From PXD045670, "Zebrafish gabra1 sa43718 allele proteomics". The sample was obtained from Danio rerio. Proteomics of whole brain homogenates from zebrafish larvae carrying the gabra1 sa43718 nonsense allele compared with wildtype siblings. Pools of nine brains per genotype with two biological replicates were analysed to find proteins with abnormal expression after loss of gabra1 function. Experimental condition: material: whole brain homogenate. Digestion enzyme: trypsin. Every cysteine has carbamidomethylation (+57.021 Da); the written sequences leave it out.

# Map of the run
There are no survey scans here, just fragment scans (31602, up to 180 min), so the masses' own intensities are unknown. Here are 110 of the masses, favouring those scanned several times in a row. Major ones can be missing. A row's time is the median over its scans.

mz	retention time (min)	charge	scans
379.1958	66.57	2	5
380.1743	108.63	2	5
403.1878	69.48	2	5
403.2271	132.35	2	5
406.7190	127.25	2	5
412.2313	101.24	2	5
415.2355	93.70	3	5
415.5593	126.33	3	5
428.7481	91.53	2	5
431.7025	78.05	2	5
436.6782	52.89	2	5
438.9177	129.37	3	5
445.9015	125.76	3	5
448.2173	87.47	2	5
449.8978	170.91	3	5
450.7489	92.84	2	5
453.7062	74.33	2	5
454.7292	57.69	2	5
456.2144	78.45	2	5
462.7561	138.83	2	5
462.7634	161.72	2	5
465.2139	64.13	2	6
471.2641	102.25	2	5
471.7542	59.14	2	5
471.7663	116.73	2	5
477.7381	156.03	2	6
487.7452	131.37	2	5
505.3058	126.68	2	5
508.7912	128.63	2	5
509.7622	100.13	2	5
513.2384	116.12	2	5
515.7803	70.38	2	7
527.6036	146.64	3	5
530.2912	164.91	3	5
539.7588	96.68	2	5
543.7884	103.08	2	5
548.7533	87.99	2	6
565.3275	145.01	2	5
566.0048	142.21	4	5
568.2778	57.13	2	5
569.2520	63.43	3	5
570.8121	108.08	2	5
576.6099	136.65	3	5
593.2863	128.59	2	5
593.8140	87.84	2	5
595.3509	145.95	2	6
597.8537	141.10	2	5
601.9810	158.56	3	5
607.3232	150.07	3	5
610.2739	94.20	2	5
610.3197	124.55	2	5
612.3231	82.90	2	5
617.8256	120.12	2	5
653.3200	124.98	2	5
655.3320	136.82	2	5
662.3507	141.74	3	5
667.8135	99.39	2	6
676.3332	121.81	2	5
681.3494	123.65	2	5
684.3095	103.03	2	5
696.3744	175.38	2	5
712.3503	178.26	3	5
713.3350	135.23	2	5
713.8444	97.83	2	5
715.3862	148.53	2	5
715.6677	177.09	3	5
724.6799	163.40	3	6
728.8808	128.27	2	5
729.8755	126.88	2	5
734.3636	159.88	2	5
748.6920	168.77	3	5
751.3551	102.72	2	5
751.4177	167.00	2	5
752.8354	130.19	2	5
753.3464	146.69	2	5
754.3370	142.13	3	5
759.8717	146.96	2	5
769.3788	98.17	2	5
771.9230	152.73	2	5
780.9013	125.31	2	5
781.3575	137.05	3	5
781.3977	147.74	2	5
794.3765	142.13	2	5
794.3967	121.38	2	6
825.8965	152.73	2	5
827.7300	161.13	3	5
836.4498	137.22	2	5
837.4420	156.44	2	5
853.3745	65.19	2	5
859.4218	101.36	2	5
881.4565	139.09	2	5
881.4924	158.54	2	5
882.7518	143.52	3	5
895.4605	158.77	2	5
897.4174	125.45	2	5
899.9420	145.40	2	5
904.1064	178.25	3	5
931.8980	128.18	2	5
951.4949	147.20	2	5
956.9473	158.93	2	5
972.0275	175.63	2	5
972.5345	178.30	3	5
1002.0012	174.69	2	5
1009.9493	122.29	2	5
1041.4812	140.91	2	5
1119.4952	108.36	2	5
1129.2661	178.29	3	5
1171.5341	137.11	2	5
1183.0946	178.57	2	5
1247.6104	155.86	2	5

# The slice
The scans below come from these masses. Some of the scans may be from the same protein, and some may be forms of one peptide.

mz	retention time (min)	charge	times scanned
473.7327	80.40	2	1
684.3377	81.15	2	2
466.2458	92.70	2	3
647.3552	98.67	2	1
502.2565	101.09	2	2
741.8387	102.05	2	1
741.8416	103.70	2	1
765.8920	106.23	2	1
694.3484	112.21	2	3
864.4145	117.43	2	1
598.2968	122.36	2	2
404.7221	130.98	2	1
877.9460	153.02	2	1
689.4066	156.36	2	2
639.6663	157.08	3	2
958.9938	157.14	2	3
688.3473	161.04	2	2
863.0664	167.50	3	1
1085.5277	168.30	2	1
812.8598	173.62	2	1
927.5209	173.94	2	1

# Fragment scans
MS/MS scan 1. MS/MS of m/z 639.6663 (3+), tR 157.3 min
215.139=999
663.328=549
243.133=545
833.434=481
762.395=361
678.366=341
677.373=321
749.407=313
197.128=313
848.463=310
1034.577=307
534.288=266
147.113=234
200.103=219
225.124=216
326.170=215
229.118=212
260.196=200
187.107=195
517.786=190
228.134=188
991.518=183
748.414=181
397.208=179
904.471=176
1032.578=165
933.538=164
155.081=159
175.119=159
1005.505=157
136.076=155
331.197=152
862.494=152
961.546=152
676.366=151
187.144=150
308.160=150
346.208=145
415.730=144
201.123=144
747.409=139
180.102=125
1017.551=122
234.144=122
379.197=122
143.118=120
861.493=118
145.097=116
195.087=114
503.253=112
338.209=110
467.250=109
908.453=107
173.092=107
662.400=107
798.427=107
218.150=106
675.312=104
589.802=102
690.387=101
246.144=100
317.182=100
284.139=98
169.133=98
Top hit: ELLELEAQSAAVESTGAAK
ID confidence: confident
Other candidates: none
From: Major vault protein (mvp, Q6P3L0)
Identified fragments: 145.097 y3^2+ | 147.113 y1 | 200.103 int GAA | 201.123 y2-NH3 | 215.139 a2 | 218.150 y2 | 225.124 b2-H2O | 243.133 b2 | 338.209 b3-H2O | 346.208 y4 | 467.250 b4-H2O | 534.288 y6 | 663.328 y7 | 762.395 y8 | 798.427 b7 | 833.434 y9 | 904.471 y10

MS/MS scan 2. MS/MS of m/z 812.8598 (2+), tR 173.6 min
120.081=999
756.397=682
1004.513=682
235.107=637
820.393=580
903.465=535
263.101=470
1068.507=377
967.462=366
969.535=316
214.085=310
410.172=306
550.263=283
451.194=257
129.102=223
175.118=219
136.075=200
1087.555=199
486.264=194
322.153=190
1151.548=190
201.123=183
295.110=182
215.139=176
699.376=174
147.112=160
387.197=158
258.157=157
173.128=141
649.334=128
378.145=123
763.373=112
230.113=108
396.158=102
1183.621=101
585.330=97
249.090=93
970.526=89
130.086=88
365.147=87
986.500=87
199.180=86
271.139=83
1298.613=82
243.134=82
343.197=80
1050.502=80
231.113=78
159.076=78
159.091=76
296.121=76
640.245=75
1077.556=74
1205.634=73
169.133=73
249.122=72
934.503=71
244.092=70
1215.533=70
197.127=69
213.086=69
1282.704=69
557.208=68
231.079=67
Top hit: DFFM(+15.99)TFGNVVEM(+15.99)R
ID confidence: confident
Other candidates: none
From: Uncharacterized protein isoform X1 (g3bp2b, A0AC58IJB4)
Identified fragments: 120.081 imm F | 175.118 y1 | 231.079 int M(+15.99)T-H2O | 231.113 int TF-H2O | 235.107 a2 | 249.090 int M(+15.99)T | 249.122 int TF | 258.157 y2-CH4SO | 263.101 b2 | 271.139 int GNV | 295.110 int FM(+15.99) | 322.153 y2 | 378.145 int FM(+15.99)T-H2O | 387.197 y3-CH4SO | 396.158 int FM(+15.99)T | 410.172 b3 | 451.194 y3 | 486.264 y4-CH4SO | 550.263 y4 | 557.208 b4 | 585.330 y5-CH4SO | 640.245 b5-H2O | 649.334 y5 | 699.376 y6-CH4SO | 756.397 y7-CH4SO | 763.373 y6 | 820.393 y7 | 903.465 y8-CH4SO | 967.462 y8 | 1004.513 y9-CH4SO | 1050.502 y9-H2O | 1068.507 y9 | 1151.548 y10-CH4SO | 1215.533 y10 | 1298.613 y11-CH4SO

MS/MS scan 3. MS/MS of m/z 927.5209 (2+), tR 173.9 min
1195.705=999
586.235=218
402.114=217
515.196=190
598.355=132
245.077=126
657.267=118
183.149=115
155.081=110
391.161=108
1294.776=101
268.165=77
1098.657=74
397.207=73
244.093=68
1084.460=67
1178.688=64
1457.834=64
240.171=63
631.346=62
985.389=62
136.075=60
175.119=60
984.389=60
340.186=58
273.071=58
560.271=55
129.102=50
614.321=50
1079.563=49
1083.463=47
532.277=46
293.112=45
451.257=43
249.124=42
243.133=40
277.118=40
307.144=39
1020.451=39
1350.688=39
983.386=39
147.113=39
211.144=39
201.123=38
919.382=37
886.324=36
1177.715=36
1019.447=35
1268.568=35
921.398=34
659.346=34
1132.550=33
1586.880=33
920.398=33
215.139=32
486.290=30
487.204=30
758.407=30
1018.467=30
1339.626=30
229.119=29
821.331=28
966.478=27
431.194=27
Top hit: GPIEYVPPATVEVLLTR
ID confidence: probable
Other candidates: none
From: Major vault protein (mvp, Q6P3L0)
Identified fragments: 136.075 imm Y | 155.081 b2 | 175.119 y1 | 183.149 int PI-CO | 201.123 int TV | 211.144 int PI | 215.139 int LT | 229.119 int VE | 240.171 a3 | 243.133 int IE | 268.165 b3 | 293.112 int EY | 340.186 int PIE | 397.207 b4 | 532.277 a5 | 560.271 b5 | 598.355 y11^2+ | 631.346 a6 | 659.346 b6 | 1098.657 y10 | 1178.688 y11-NH3 | 1195.705 y11 | 1294.776 y12 | 1457.834 y13 | 1586.880 y14

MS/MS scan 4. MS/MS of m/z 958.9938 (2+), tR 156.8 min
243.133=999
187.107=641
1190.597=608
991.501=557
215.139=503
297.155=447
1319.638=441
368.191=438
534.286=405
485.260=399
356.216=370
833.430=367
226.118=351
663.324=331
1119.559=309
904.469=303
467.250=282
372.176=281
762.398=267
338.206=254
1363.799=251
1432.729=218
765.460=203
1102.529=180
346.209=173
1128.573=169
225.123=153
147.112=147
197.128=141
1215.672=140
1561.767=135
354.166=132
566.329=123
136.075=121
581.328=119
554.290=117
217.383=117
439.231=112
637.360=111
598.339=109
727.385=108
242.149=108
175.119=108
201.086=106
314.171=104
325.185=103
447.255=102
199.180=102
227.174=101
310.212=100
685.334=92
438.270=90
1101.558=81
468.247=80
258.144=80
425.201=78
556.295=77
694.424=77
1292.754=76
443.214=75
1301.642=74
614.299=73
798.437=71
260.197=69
Same neutral mass as scan 1, in a different charge state and at about the same time. Shared peaks include that scan's b2, y1, y4, y6, y7, y8, y9 and y10.
Top hit: ELLELEAQSAAVESTGAAK
ID confidence: confident
Other candidates: none
From: Major vault protein (mvp, Q6P3L0)
Identified fragments: 147.112 y1 | 199.180 int LL-CO | 201.086 int EA | 215.139 a2 | 225.123 b2-H2O | 227.174 int LL | 242.149 int AAV | 243.133 b2 | 314.171 int LEA | 338.206 b3-H2O | 346.209 y4 | 354.166 int ELE-H2O | 356.216 b3 | 372.176 int ELE | 443.214 int ELEA | 447.255 y5 | 467.250 b4-H2O | 485.260 b4 | 534.286 y6 | 598.339 b5 | 663.324 y7 | 727.385 b6 | 762.398 y8 | 833.430 y9 | 904.469 y10 | 991.501 y11 | 1101.558 y12-H2O | 1102.529 y12-NH3 | 1119.559 y12 | 1190.597 y13 | 1319.638 y14 | 1432.729 y15 | 1561.767 y16

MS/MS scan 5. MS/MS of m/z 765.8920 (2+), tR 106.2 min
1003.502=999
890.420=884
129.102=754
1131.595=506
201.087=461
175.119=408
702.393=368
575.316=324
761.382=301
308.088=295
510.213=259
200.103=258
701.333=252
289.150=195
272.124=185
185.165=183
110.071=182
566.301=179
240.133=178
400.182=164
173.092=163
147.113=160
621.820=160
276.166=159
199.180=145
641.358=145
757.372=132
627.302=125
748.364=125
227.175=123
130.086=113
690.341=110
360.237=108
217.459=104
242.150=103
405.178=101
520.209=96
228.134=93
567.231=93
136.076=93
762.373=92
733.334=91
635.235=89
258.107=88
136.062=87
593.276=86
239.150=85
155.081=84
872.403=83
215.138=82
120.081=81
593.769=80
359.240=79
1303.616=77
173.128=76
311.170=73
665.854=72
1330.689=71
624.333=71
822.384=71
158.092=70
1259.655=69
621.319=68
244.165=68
Top hit: AEAQKIEADSELAR
ID confidence: confident
Other candidates: none
From: Major vault protein (mvp, Q6P3L0)
Identified fragments: 158.092 y1-NH3 | 173.092 a2 | 175.119 y1 | 200.103 int AQ | 201.087 b2 | 272.124 b3 | 359.240 y3 | 400.182 b4 | 566.301 y10^2+ | 575.316 y5 | 621.820 y11-NH3^2+ | 624.333 b6-NH3 | 641.358 b6 | 665.854 y12^2+ | 690.341 y6 | 757.372 prec-NH3^2+ | 761.382 y7 | 872.403 y8-H2O | 890.420 y8 | 1003.502 y9 | 1131.595 y10 | 1259.655 y11 | 1330.689 y12

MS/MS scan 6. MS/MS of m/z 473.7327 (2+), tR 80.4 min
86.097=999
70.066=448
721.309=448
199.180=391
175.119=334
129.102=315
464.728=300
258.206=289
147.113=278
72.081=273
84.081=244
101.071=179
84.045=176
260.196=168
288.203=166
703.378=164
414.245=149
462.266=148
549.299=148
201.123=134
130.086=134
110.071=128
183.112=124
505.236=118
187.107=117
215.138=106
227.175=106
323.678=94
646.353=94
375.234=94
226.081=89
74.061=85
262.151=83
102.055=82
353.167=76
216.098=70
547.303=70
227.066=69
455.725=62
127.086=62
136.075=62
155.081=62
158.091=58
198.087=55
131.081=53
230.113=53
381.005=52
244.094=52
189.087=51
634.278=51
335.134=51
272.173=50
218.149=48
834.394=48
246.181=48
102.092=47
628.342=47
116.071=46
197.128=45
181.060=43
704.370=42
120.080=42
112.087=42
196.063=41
Top hit: QDGPSSLSR
ID confidence: confident
Other candidates: none
From: Uncharacterized protein isoform X1 (g3bp2b, A0AC58IJB4)
Identified fragments: 70.066 imm P | 84.045 imm Q-NH3 | 86.097 imm L/I | 101.071 a1 | 112.087 imm R-NH3 | 158.091 y1-NH3 | 175.119 y1 | 216.098 a2 | 226.081 b2-H2O | 227.066 b2-NH3 | 244.094 b2 | 262.151 y2 | 323.678 y6^2+ | 375.234 y3 | 462.266 y4 | 464.728 prec-H2O^2+ | 549.299 y5 | 628.342 y6-H2O | 646.353 y6 | 703.378 y7
Likely also present: LLSESNER [z=2] - 227.175 b2 | 505.236 y4 | 634.278 y5 | 721.309 y6 | 834.394 y7

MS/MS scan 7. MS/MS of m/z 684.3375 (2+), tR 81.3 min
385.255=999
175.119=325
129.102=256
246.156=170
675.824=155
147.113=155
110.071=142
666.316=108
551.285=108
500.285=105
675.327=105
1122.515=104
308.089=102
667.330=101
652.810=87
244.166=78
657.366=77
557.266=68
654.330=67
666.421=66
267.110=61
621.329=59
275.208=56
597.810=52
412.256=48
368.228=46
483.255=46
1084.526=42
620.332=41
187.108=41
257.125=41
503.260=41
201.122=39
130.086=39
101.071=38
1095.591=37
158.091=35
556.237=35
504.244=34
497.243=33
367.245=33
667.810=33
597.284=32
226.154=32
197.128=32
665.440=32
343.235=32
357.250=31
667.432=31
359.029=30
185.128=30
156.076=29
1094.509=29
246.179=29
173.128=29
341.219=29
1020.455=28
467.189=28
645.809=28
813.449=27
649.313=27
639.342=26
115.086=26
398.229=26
Top hit: HEAERLEQEAR
ID confidence: confident
Other candidates: none
From: Major vault protein (mvp, Q6P3L0)
Identified fragments: 101.071 imm Q | 110.071 imm H | 158.091 y1-NH3 | 175.119 y1 | 246.156 y2 | 267.110 b2 | 467.189 b4 | 497.243 b8^2+ | 503.260 y4 | 551.285 y9^2+ | 597.284 b10^2+ | 675.327 prec-H2O^2+ | 675.824 prec-NH3^2+ | 1084.526 y9-NH3 | 1122.515 b9

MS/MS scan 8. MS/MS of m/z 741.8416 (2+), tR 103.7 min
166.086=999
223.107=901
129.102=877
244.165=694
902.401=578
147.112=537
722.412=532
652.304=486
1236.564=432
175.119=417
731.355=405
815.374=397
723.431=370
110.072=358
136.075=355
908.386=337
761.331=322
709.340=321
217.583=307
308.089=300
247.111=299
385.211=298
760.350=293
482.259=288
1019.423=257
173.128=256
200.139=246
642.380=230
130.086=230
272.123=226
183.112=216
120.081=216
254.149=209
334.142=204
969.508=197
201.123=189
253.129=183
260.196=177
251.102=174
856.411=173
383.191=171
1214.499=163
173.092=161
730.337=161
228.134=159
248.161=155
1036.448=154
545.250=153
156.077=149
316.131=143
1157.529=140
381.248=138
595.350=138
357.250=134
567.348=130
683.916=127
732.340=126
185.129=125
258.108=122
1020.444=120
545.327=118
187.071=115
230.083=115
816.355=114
Top hit: VM(+15.99)SLQFSECHTK
ID confidence: confident
Other candidates: none
From: Uncharacterized protein isoform X1 (g3bp2b, A0AC58IJB4)
Identified fragments: 110.072 imm H | 120.081 imm F | 129.102 y1-H2O | 130.086 y1-NH3 | 147.112 y1 | 183.112 b2-CH4SO | 247.111 b2 | 248.161 y2 | 316.131 b3-H2O | 334.142 b3 | 545.250 y4 | 908.386 y7 | 1019.423 y8-NH3 | 1036.448 y8 | 1236.564 y10

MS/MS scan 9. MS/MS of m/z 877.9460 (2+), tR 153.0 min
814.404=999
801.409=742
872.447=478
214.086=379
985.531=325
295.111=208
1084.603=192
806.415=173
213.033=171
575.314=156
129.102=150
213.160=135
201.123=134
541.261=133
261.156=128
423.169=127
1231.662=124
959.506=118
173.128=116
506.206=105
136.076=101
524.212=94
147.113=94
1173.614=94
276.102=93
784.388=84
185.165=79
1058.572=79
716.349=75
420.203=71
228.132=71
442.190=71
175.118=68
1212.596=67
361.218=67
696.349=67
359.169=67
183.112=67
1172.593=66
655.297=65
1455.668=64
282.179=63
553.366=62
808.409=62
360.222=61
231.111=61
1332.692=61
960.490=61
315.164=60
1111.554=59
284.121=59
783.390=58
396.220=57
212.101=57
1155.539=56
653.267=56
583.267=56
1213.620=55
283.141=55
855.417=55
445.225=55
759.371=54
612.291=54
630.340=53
Top hit: FM(+15.99)QTFVLAPEGSAVNK
ID confidence: confident
Other candidates: none
From: Uncharacterized protein isoform X1 (g3bp2b, A0AC58IJB4)
Identified fragments: 129.102 y1-H2O | 147.113 y1 | 231.111 b2-CH4SO | 261.156 y2 | 282.179 int LAP | 284.121 int PEG | 295.111 b2 | 315.164 int GSAV | 359.169 b3-CH4SO | 360.222 y3 | 423.169 b3 | 442.190 int PEGSA | 506.206 b4-H2O | 524.212 b4 | 541.261 int PEGSAV | 575.314 y6 | 784.388 y8-NH3 | 801.409 y8 | 855.417 y9-NH3 | 872.447 y9 | 985.531 y10 | 1084.603 y11 | 1231.662 y12

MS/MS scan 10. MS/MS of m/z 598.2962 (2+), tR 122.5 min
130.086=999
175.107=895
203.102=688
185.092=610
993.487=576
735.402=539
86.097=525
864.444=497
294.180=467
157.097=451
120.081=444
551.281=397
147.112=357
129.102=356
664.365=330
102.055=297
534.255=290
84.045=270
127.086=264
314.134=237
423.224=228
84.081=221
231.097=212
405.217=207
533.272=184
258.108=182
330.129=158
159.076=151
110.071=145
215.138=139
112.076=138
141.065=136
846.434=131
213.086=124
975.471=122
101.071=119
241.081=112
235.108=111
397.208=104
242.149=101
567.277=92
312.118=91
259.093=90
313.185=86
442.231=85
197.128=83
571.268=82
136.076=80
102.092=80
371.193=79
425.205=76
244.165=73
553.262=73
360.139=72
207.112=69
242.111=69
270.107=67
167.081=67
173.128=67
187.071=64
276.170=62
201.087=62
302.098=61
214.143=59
Top hit: TTEEAIQEFK
ID confidence: confident
Other candidates: none
From: Apolipoprotein M (apom, A0A8M1NXE0)
Identified fragments: 84.045 imm E-H2O | 84.081 imm K-NH3 | 86.097 imm L/I | 101.071 imm Q | 102.055 imm E | 120.081 imm F | 129.102 y1-H2O | 130.086 y1-NH3 | 147.112 y1 | 175.107 a2 | 185.092 b2-H2O | 201.087 int EA | 203.102 b2 | 213.086 int TE-H2O | 231.097 int TE | 241.081 int EE-H2O | 242.149 int IQ | 258.108 int QE | 259.093 int EE | 276.170 y2-H2O | 294.180 y2 | 312.118 int EEA-H2O | 313.185 int AIQ | 314.134 b3-H2O | 330.129 int EEA | 360.139 int TEE | 371.193 int IQE | 405.217 y3-H2O | 423.224 y3 | 442.231 int EAIQ | 533.272 y4-H2O | 534.255 y4-NH3 | 551.281 y4 | 664.365 y5 | 735.402 y6 | 846.434 y7-H2O | 864.444 y7 | 975.471 y8-H2O | 993.487 y8

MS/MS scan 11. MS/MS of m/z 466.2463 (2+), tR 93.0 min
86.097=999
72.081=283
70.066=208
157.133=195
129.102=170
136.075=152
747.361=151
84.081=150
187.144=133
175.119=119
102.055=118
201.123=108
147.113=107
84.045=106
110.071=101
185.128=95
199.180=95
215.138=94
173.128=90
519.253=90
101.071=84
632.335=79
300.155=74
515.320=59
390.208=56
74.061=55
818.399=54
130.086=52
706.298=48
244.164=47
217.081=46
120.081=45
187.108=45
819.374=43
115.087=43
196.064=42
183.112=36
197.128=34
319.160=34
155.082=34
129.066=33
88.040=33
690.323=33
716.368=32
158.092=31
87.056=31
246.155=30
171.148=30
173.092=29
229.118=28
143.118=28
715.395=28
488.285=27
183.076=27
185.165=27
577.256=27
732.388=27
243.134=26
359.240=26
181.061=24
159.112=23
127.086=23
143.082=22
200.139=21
Top hit: LADIESQR
ID confidence: confident
Other candidates: none
From: Major vault protein (mvp, Q6P3L0)
Identified fragments: 84.045 imm E-H2O | 86.097 imm L/I | 88.040 imm D | 101.071 imm Q | 102.055 imm E | 157.133 a2 | 158.092 y1-NH3 | 175.119 y1 | 185.128 b2 | 300.155 b3 | 390.208 y3 | 519.253 y4 | 632.335 y5 | 747.361 y6 | 818.399 y7

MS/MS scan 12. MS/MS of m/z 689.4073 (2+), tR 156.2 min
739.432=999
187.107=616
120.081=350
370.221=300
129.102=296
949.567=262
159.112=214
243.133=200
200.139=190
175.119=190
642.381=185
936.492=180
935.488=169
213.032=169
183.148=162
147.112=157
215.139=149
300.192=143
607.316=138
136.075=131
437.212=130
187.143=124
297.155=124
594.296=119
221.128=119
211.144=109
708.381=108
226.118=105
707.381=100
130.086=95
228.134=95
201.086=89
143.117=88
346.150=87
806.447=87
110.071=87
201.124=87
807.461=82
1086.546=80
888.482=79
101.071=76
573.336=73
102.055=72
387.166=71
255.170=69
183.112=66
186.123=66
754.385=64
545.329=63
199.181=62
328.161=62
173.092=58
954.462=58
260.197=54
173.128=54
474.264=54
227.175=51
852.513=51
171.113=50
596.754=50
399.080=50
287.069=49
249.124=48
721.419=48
Top hit: SVIEPLPPPLSTK
ID confidence: probable
Other candidates: none
From: non-specific serine/threonine protein kinase (pak1, A0A8M9P9X9)
Identified fragments: 102.055 imm E | 129.102 y1-H2O | 130.086 y1-NH3 | 147.112 y1 | 159.112 a2 | 187.107 b2 | 300.192 b3 | 370.221 y7^2+ | 545.329 y5 | 642.381 y6 | 721.419 y7-H2O | 739.432 y7 | 852.513 y8 | 949.567 y9

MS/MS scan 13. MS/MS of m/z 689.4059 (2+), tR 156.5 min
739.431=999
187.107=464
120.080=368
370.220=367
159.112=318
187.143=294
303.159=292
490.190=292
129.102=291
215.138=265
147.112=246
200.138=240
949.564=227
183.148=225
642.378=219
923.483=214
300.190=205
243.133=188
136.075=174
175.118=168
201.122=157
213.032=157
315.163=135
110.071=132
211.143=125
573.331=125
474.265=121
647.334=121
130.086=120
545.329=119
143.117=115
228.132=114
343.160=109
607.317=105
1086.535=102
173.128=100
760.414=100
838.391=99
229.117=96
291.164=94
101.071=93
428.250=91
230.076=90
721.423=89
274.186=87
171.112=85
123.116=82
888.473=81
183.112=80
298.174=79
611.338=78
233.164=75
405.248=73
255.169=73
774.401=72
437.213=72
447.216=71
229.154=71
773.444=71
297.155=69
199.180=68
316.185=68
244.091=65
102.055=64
The same precursor as scan 12 and at about the same time. The peaks in common include that scan's b2, b3, y1, y5, y6, y7, y7^2+ and y9.
Top hit: SVIEPLPPPLSTK
ID confidence: confident
Other candidates: none
From: non-specific serine/threonine protein kinase (pak1, A0A8M9P9X9)
Identified fragments: 102.055 imm E | 129.102 y1-H2O | 130.086 y1-NH3 | 147.112 y1 | 159.112 a2 | 187.107 b2 | 298.174 int PLS | 300.190 b3 | 370.220 y7^2+ | 405.248 int PLPP | 545.329 y5 | 642.378 y6 | 721.423 y7-H2O | 739.431 y7 | 949.564 y9

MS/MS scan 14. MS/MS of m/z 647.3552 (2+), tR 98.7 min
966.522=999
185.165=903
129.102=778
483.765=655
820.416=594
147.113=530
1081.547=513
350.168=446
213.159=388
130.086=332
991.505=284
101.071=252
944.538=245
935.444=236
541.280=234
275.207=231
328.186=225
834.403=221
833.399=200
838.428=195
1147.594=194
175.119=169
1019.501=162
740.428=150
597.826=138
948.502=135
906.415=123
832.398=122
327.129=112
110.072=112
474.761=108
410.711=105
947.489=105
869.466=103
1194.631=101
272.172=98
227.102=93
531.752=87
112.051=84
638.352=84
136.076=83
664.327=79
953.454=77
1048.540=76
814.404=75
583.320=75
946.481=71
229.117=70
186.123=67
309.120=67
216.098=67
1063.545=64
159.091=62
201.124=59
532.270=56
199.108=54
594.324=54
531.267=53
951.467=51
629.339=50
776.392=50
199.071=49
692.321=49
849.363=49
Top hit: unknown

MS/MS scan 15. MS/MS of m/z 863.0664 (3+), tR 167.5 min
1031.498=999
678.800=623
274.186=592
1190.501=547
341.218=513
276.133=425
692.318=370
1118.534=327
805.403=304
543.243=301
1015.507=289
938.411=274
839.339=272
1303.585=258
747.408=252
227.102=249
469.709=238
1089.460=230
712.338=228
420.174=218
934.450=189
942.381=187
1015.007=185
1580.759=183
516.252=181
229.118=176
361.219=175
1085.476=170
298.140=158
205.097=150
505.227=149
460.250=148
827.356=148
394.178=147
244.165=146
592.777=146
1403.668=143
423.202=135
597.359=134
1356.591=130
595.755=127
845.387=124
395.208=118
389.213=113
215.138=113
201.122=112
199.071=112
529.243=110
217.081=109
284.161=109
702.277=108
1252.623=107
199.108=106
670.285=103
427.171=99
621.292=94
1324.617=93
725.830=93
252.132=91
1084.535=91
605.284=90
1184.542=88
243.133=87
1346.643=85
Top hit: DTSNHFHVFVGDLSPEISTDDVR
ID confidence: probable
Other candidates: none
From: Cytotoxic granule-associated RNA-binding protein 1,-like (tia1l, Q7ZVM6)
Identified fragments: 199.071 b2-H2O | 199.108 int PE-CO | 201.122 int LS | 215.138 int EI-CO | 217.081 b2 | 227.102 int PE | 229.118 int DL | 243.133 int EI | 274.186 y2 | 389.213 y3 | 420.174 b7^2+ | 469.709 b8^2+ | 516.252 y9^2+ | 543.243 b9^2+ | 592.777 b10^2+ | 605.284 y5 | 621.292 b11^2+ | 670.285 b12-NH3^2+ | 678.800 b12^2+ | 692.318 y6 | 702.277 b6 | 805.403 y7 | 839.339 b7 | 934.450 y8 | 938.411 b8 | 1031.498 y9 | 1085.476 b9 | 1118.534 y10 | 1184.542 b10 | 1346.643 y12 | 1356.591 b12 | 1403.668 y13

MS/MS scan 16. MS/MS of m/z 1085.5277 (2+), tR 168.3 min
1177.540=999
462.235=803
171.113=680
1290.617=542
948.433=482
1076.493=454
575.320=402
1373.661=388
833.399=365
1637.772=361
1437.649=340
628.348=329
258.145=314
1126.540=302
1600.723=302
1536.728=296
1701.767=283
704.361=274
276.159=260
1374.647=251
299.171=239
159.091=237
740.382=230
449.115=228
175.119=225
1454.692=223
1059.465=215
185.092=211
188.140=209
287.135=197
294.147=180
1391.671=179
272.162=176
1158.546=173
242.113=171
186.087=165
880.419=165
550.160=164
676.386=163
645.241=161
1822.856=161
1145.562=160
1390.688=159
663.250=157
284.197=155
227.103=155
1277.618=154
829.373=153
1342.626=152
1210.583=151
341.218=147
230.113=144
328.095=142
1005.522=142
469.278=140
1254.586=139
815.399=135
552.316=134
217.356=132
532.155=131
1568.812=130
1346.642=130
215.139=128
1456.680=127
Top hit: AVIGQTYM(+15.99)LTQDEELWEK
ID confidence: confident
Other candidates: none
From: Major vault protein (mvp, Q6P3L0)
Identified fragments: 159.091 imm W | 171.113 b2 | 186.087 int GQ | 215.139 int LT | 230.113 int QT | 258.145 y2-H2O | 276.159 y2 | 284.197 b3 | 287.135 int GQT | 299.171 int IGQ | 341.218 b4 | 462.235 y3 | 469.278 b5 | 552.316 b6-H2O | 575.320 y4 | 704.361 y5 | 815.399 y6-H2O | 833.399 y6 | 880.419 b8 | 948.433 y7 | 1059.465 y8-NH3 | 1076.493 y8 | 1177.540 y9 | 1290.617 y10 | 1373.661 y11-CH4SO | 1437.649 y11 | 1536.728 y12-CH4SO | 1600.723 y12 | 1637.772 y13-CH4SO | 1701.767 y13 | 1822.856 y15-CH4SO

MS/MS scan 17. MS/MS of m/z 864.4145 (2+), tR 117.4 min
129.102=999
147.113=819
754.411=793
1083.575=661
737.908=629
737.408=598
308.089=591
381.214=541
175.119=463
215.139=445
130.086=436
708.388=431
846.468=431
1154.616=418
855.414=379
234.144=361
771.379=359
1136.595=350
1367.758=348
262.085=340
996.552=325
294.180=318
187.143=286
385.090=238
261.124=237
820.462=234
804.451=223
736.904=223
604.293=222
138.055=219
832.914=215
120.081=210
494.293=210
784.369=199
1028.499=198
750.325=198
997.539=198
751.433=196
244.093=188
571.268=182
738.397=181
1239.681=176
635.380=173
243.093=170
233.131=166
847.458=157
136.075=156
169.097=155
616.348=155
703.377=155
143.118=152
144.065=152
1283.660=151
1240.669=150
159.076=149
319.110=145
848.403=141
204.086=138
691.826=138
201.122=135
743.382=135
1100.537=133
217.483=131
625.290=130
Top hit: ADGGGSEASGGKPYISFK
ID confidence: confident
Other candidates: none
From: Uncharacterized protein isoform X1 (g3bp2b, A0AC58IJB4)
Identified fragments: 120.081 imm F | 129.102 y1-H2O | 130.086 y1-NH3 | 136.075 imm Y | 147.113 y1 | 159.076 a2 | 244.093 b3 | 294.180 y2 | 381.214 y3 | 494.293 y4 | 754.411 y6 | 771.379 y16^2+ | 855.414 prec-H2O^2+ | 996.552 y9 | 1083.575 y10 | 1136.595 y11-H2O | 1154.616 y11 | 1283.660 y12

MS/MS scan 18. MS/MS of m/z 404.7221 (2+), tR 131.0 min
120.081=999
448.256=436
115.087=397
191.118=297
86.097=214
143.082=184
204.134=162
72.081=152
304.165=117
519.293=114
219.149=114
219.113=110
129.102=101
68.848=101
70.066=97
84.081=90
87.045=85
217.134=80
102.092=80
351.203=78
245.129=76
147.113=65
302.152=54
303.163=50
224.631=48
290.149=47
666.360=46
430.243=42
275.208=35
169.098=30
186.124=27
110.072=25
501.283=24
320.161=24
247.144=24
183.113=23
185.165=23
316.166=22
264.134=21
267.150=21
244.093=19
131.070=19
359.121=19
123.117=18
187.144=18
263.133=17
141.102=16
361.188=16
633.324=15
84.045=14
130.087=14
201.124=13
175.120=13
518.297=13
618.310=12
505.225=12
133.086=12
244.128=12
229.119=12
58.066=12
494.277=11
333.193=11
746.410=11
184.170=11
Top hit: AAFAPFGK
ID confidence: confident
Other candidates: none
From: Cytotoxic granule-associated RNA-binding protein 1,-like (tia1l, Q7ZVM6)
Identified fragments: 70.066 imm P | 84.081 imm K-NH3 | 115.087 a2 | 120.081 imm F | 129.102 y1-H2O | 130.087 y1-NH3 | 141.102 int AP-CO | 143.082 b2 | 147.113 y1 | 169.098 int AP | 186.124 y2-H2O | 191.118 int AF-CO | 204.134 y2 | 217.134 int PF-CO | 219.113 int AF | 224.631 y4^2+ | 245.129 int PF | 290.149 b3 | 302.152 int PFG | 316.166 int FAP | 333.193 y3-H2O | 351.203 y3 | 361.188 b4 | 430.243 y4-H2O | 448.256 y4 | 519.293 y5 | 666.360 y6

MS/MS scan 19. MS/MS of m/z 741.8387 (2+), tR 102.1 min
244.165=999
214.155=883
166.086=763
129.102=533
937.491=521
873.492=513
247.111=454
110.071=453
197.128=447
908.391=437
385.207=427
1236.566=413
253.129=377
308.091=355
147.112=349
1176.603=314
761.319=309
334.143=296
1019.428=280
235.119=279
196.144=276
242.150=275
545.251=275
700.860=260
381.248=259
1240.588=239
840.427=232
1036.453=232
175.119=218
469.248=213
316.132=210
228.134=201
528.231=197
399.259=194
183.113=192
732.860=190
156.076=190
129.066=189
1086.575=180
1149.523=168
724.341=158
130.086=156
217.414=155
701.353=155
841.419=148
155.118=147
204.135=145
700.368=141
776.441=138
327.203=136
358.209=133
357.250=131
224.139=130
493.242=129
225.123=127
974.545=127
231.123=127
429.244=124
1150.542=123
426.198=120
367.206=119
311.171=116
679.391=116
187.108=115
The same precursor as scan 8, but 2 min earlier. Shared peaks include scan 8's b2, b3, y1, y4, y7, y8 and y10.
Top hit: VM(+15.99)SLQFSECHTK
ID confidence: confident
Other candidates: none
From: Uncharacterized protein isoform X1 (g3bp2b, A0AC58IJB4)
Identified fragments: 110.071 imm H | 129.102 y1-H2O | 130.086 y1-NH3 | 147.112 y1 | 183.113 b2-CH4SO | 247.111 b2 | 316.132 b3-H2O | 334.143 b3 | 367.206 y3-H2O | 545.251 y4 | 761.319 y6 | 908.391 y7 | 1019.428 y8-NH3 | 1036.453 y8 | 1149.523 y9 | 1236.566 y10

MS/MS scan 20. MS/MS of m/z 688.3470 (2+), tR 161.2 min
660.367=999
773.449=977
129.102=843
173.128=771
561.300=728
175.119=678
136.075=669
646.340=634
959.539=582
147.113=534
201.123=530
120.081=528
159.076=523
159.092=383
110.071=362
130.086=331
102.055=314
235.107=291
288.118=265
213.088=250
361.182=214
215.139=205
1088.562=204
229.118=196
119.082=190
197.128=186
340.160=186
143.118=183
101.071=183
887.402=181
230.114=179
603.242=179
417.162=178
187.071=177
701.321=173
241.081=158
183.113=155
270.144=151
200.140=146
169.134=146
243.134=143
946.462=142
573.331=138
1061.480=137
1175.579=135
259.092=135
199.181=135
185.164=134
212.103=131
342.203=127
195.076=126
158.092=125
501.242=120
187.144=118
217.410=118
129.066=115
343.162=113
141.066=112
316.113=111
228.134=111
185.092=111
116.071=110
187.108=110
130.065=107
Top hit: TGEEWLVTVADR
ID confidence: confident
Other candidates: none
From: Major vault protein (mvp, Q6P3L0)
Identified fragments: 102.055 imm E | 141.066 b2-H2O | 158.092 y1-NH3 | 159.076 b2 | 159.092 imm W | 175.119 y1 | 288.118 b3 | 316.113 int GEE | 361.182 y3 | 417.162 b4 | 561.300 y5 | 603.242 b5 | 660.367 y6 | 773.449 y7 | 959.539 y8 | 1088.562 y9

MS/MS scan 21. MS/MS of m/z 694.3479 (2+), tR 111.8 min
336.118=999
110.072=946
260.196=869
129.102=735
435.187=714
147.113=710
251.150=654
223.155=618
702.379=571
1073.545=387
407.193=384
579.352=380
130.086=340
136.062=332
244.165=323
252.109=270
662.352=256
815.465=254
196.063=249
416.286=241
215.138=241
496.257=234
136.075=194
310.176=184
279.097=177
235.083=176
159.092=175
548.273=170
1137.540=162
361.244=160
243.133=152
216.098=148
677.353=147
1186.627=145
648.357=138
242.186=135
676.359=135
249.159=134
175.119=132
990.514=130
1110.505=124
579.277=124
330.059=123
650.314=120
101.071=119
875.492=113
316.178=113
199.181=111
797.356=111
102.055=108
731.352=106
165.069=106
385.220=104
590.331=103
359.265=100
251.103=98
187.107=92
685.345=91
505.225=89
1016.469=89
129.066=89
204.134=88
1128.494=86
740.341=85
Top hit: HLM(+15.99)DNLGTETLK
ID confidence: confident
Other candidates: none
From: Major vault protein (mvp, Q6P3L0)
Identified fragments: 102.055 imm E | 110.072 imm H | 129.102 y1-H2O | 130.086 y1-NH3 | 147.113 y1 | 223.155 a2 | 242.186 y2-H2O | 251.150 b2 | 260.196 y2 | 361.244 y3 | 505.225 b9-H2O^2+ | 648.357 y6 | 662.352 prec-CH4SO^2+ | 685.345 prec-H2O^2+ | 740.341 b6 | 797.356 b7 | 875.492 y8 | 990.514 y9 | 1073.545 y10-CH4SO | 1110.505 b10-H2O | 1128.494 b10 | 1137.540 y10 | 1186.627 y11-CH4SO

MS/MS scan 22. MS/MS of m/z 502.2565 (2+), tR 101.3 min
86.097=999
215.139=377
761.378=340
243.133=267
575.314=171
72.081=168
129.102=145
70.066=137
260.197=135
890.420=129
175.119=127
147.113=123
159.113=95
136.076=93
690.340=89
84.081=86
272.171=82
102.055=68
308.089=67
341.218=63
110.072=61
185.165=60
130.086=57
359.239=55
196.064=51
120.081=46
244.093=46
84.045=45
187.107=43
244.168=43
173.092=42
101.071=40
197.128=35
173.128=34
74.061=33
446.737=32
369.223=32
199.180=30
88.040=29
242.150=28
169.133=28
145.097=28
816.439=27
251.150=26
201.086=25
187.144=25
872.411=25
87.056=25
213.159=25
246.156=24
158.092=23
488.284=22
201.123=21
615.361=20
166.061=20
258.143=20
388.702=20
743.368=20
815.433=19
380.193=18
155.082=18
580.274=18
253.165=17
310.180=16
Against scan 5, the neutral mass is about 527.27 Da lighter. The peaks in common include that scan's y1, y3, y5, y6, y7 and y8.
Top hit: IEADSELAR
ID confidence: confident
Other candidates: none
From: Major vault protein (mvp, Q6P3L0)
Identified fragments: 84.045 imm E-H2O | 86.097 imm L/I | 88.040 imm D | 102.055 imm E | 158.092 y1-NH3 | 173.092 int EA-CO | 175.119 y1 | 201.086 int EA | 215.139 a2 | 243.133 b2 | 246.156 y2 | 359.239 y3 | 488.284 y4 | 575.314 y5 | 690.340 y6 | 743.368 y7-H2O | 761.378 y7 | 872.411 y8-H2O | 890.420 y8

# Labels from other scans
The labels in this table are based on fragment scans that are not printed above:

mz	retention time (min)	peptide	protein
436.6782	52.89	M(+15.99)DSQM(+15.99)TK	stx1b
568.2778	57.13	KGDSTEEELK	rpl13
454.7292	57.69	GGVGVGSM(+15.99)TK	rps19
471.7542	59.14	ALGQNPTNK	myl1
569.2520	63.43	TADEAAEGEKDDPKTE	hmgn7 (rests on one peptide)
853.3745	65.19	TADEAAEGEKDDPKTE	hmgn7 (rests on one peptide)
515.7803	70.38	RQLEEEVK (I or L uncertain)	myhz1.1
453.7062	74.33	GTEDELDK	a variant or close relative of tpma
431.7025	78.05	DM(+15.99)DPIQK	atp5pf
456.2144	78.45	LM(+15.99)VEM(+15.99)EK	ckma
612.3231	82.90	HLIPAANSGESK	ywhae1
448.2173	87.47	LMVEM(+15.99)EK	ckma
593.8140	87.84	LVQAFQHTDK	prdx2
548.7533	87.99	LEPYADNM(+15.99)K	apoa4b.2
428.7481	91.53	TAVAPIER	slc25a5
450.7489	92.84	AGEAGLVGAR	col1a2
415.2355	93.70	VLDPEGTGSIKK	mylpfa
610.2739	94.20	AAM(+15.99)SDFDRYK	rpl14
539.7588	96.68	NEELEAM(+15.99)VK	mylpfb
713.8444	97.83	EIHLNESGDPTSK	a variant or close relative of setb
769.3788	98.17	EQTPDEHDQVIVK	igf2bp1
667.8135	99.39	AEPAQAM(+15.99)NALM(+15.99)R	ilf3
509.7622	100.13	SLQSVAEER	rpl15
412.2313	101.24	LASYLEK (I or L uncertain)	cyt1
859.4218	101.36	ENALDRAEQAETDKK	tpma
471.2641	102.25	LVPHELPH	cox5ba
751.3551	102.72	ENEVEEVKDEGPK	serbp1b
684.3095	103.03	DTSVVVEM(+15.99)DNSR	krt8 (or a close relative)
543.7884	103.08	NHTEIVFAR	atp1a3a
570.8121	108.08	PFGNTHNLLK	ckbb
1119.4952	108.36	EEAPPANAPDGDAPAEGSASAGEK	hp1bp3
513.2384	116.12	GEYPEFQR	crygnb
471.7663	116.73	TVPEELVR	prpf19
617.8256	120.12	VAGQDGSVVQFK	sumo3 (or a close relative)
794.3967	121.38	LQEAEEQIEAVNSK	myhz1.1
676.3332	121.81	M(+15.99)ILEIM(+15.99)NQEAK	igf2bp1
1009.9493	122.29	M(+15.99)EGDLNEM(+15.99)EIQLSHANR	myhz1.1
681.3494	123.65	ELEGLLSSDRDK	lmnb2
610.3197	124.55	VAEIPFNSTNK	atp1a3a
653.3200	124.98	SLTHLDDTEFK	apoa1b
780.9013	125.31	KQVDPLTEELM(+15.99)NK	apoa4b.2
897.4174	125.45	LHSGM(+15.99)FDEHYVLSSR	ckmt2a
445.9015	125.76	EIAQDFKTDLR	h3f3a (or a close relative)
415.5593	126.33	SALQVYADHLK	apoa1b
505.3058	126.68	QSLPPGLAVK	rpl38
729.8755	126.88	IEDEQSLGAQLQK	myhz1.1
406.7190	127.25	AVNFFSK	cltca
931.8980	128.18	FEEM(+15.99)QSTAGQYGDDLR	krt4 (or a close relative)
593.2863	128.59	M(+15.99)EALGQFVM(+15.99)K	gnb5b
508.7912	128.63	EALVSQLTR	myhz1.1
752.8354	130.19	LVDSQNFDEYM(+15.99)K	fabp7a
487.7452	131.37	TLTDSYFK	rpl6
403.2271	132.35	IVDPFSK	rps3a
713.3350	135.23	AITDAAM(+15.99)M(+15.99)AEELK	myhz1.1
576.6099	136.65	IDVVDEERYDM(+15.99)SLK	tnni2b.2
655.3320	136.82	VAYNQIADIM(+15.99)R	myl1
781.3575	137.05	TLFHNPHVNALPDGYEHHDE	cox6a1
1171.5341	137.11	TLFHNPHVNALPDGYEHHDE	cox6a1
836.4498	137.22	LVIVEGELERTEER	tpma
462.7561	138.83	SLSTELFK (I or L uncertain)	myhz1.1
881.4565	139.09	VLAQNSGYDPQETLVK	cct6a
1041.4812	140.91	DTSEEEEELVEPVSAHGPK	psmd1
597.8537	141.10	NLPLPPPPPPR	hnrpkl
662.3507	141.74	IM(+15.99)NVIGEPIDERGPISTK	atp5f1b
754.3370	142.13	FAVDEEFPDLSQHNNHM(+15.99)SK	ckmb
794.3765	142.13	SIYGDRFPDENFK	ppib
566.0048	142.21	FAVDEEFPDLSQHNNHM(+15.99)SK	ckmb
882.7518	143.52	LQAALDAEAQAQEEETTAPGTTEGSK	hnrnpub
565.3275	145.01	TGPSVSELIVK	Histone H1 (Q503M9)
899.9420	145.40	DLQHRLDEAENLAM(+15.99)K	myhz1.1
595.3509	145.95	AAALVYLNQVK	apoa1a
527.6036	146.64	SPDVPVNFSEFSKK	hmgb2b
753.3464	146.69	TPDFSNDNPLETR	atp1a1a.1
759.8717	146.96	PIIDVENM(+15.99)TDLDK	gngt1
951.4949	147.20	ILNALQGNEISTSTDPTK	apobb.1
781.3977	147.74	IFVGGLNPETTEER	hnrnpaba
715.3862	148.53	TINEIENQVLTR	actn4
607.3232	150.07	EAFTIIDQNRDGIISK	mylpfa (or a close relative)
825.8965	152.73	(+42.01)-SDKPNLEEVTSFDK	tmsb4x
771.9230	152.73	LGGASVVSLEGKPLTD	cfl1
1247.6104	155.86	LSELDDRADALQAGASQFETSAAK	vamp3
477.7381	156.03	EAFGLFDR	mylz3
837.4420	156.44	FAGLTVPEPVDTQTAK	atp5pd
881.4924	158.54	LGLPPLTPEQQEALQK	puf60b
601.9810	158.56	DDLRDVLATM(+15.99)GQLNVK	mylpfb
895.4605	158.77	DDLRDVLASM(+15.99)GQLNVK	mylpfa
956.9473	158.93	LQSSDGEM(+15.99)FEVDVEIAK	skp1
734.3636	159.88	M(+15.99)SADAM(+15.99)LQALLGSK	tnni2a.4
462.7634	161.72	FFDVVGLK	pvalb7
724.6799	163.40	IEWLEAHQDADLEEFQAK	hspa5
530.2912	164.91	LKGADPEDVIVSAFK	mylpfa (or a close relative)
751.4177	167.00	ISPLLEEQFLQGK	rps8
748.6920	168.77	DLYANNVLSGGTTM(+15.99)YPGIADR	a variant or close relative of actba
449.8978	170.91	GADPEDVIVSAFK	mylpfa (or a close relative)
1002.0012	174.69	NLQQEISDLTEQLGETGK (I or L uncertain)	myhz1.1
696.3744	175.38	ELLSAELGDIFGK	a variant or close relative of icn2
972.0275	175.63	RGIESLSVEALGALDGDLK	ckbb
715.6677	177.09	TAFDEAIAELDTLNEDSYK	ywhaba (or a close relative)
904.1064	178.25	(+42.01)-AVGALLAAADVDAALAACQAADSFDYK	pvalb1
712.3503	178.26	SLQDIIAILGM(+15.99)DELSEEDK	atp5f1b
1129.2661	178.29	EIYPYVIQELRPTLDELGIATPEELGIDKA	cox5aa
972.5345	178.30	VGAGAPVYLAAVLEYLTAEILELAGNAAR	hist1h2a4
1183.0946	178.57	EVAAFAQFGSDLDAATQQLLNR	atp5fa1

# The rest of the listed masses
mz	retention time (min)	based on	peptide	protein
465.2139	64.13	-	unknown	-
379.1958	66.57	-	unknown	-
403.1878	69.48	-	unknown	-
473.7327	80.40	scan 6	QDGPSSLSR	g3bp2b
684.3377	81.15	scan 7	HEAERLEQEAR	mvp
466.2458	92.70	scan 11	LADIESQR	mvp
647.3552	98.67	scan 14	unknown	-
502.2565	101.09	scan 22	IEADSELAR	mvp
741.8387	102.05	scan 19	VM(+15.99)SLQFSECHTK	g3bp2b
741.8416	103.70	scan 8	VM(+15.99)SLQFSECHTK	g3bp2b
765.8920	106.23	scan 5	AEAQKIEADSELAR	mvp
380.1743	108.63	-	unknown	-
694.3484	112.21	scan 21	HLM(+15.99)DNLGTETLK	mvp
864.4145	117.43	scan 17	ADGGGSEASGGKPYISFK	g3bp2b
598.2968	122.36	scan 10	TTEEAIQEFK	apom
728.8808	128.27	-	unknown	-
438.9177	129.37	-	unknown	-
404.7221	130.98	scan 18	AAFAPFGK	tia1l
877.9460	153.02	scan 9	FM(+15.99)QTFVLAPEGSAVNK	g3bp2b
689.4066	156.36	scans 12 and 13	SVIEPLPPPLSTK	pak1
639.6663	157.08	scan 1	ELLELEAQSAAVESTGAAK	mvp
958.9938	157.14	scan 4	ELLELEAQSAAVESTGAAK	mvp
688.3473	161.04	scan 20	TGEEWLVTVADR	mvp
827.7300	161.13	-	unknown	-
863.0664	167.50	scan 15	DTSNHFHVFVGDLSPEISTDDVR	tia1l
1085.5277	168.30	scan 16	AVIGQTYM(+15.99)LTQDEELWEK	mvp
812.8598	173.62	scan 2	DFFM(+15.99)TFGNVVEM(+15.99)R	g3bp2b
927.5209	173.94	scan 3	GPIEYVPPATVEVLLTR	mvp

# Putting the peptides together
- Scans 1, 3, 4, 5, 7, 11, 16, 20, 21 and 22: 9 peptides of Major vault protein (mvp, Q6P3L0). These scans cover residues 249-260, 378-394, 417-434, 679-689, 709-727, 752-765, 791-798 and 801-812 of its 863 residues.
- Scans 2, 6, 8, 9, 17 and 19: 5 peptides of Uncharacterized protein isoform X1 (g3bp2b, A0AC58IJB4). These scans cover residues 65-76, 108-123, 300-308, 324-341 and 381-393 of its 501 residues.
- Scans 15 and 18: 2 peptides of Cytotoxic granule-associated RNA-binding protein 1,-like (tia1l, Q7ZVM6). These scans cover residues 92-122 of its 342 residues.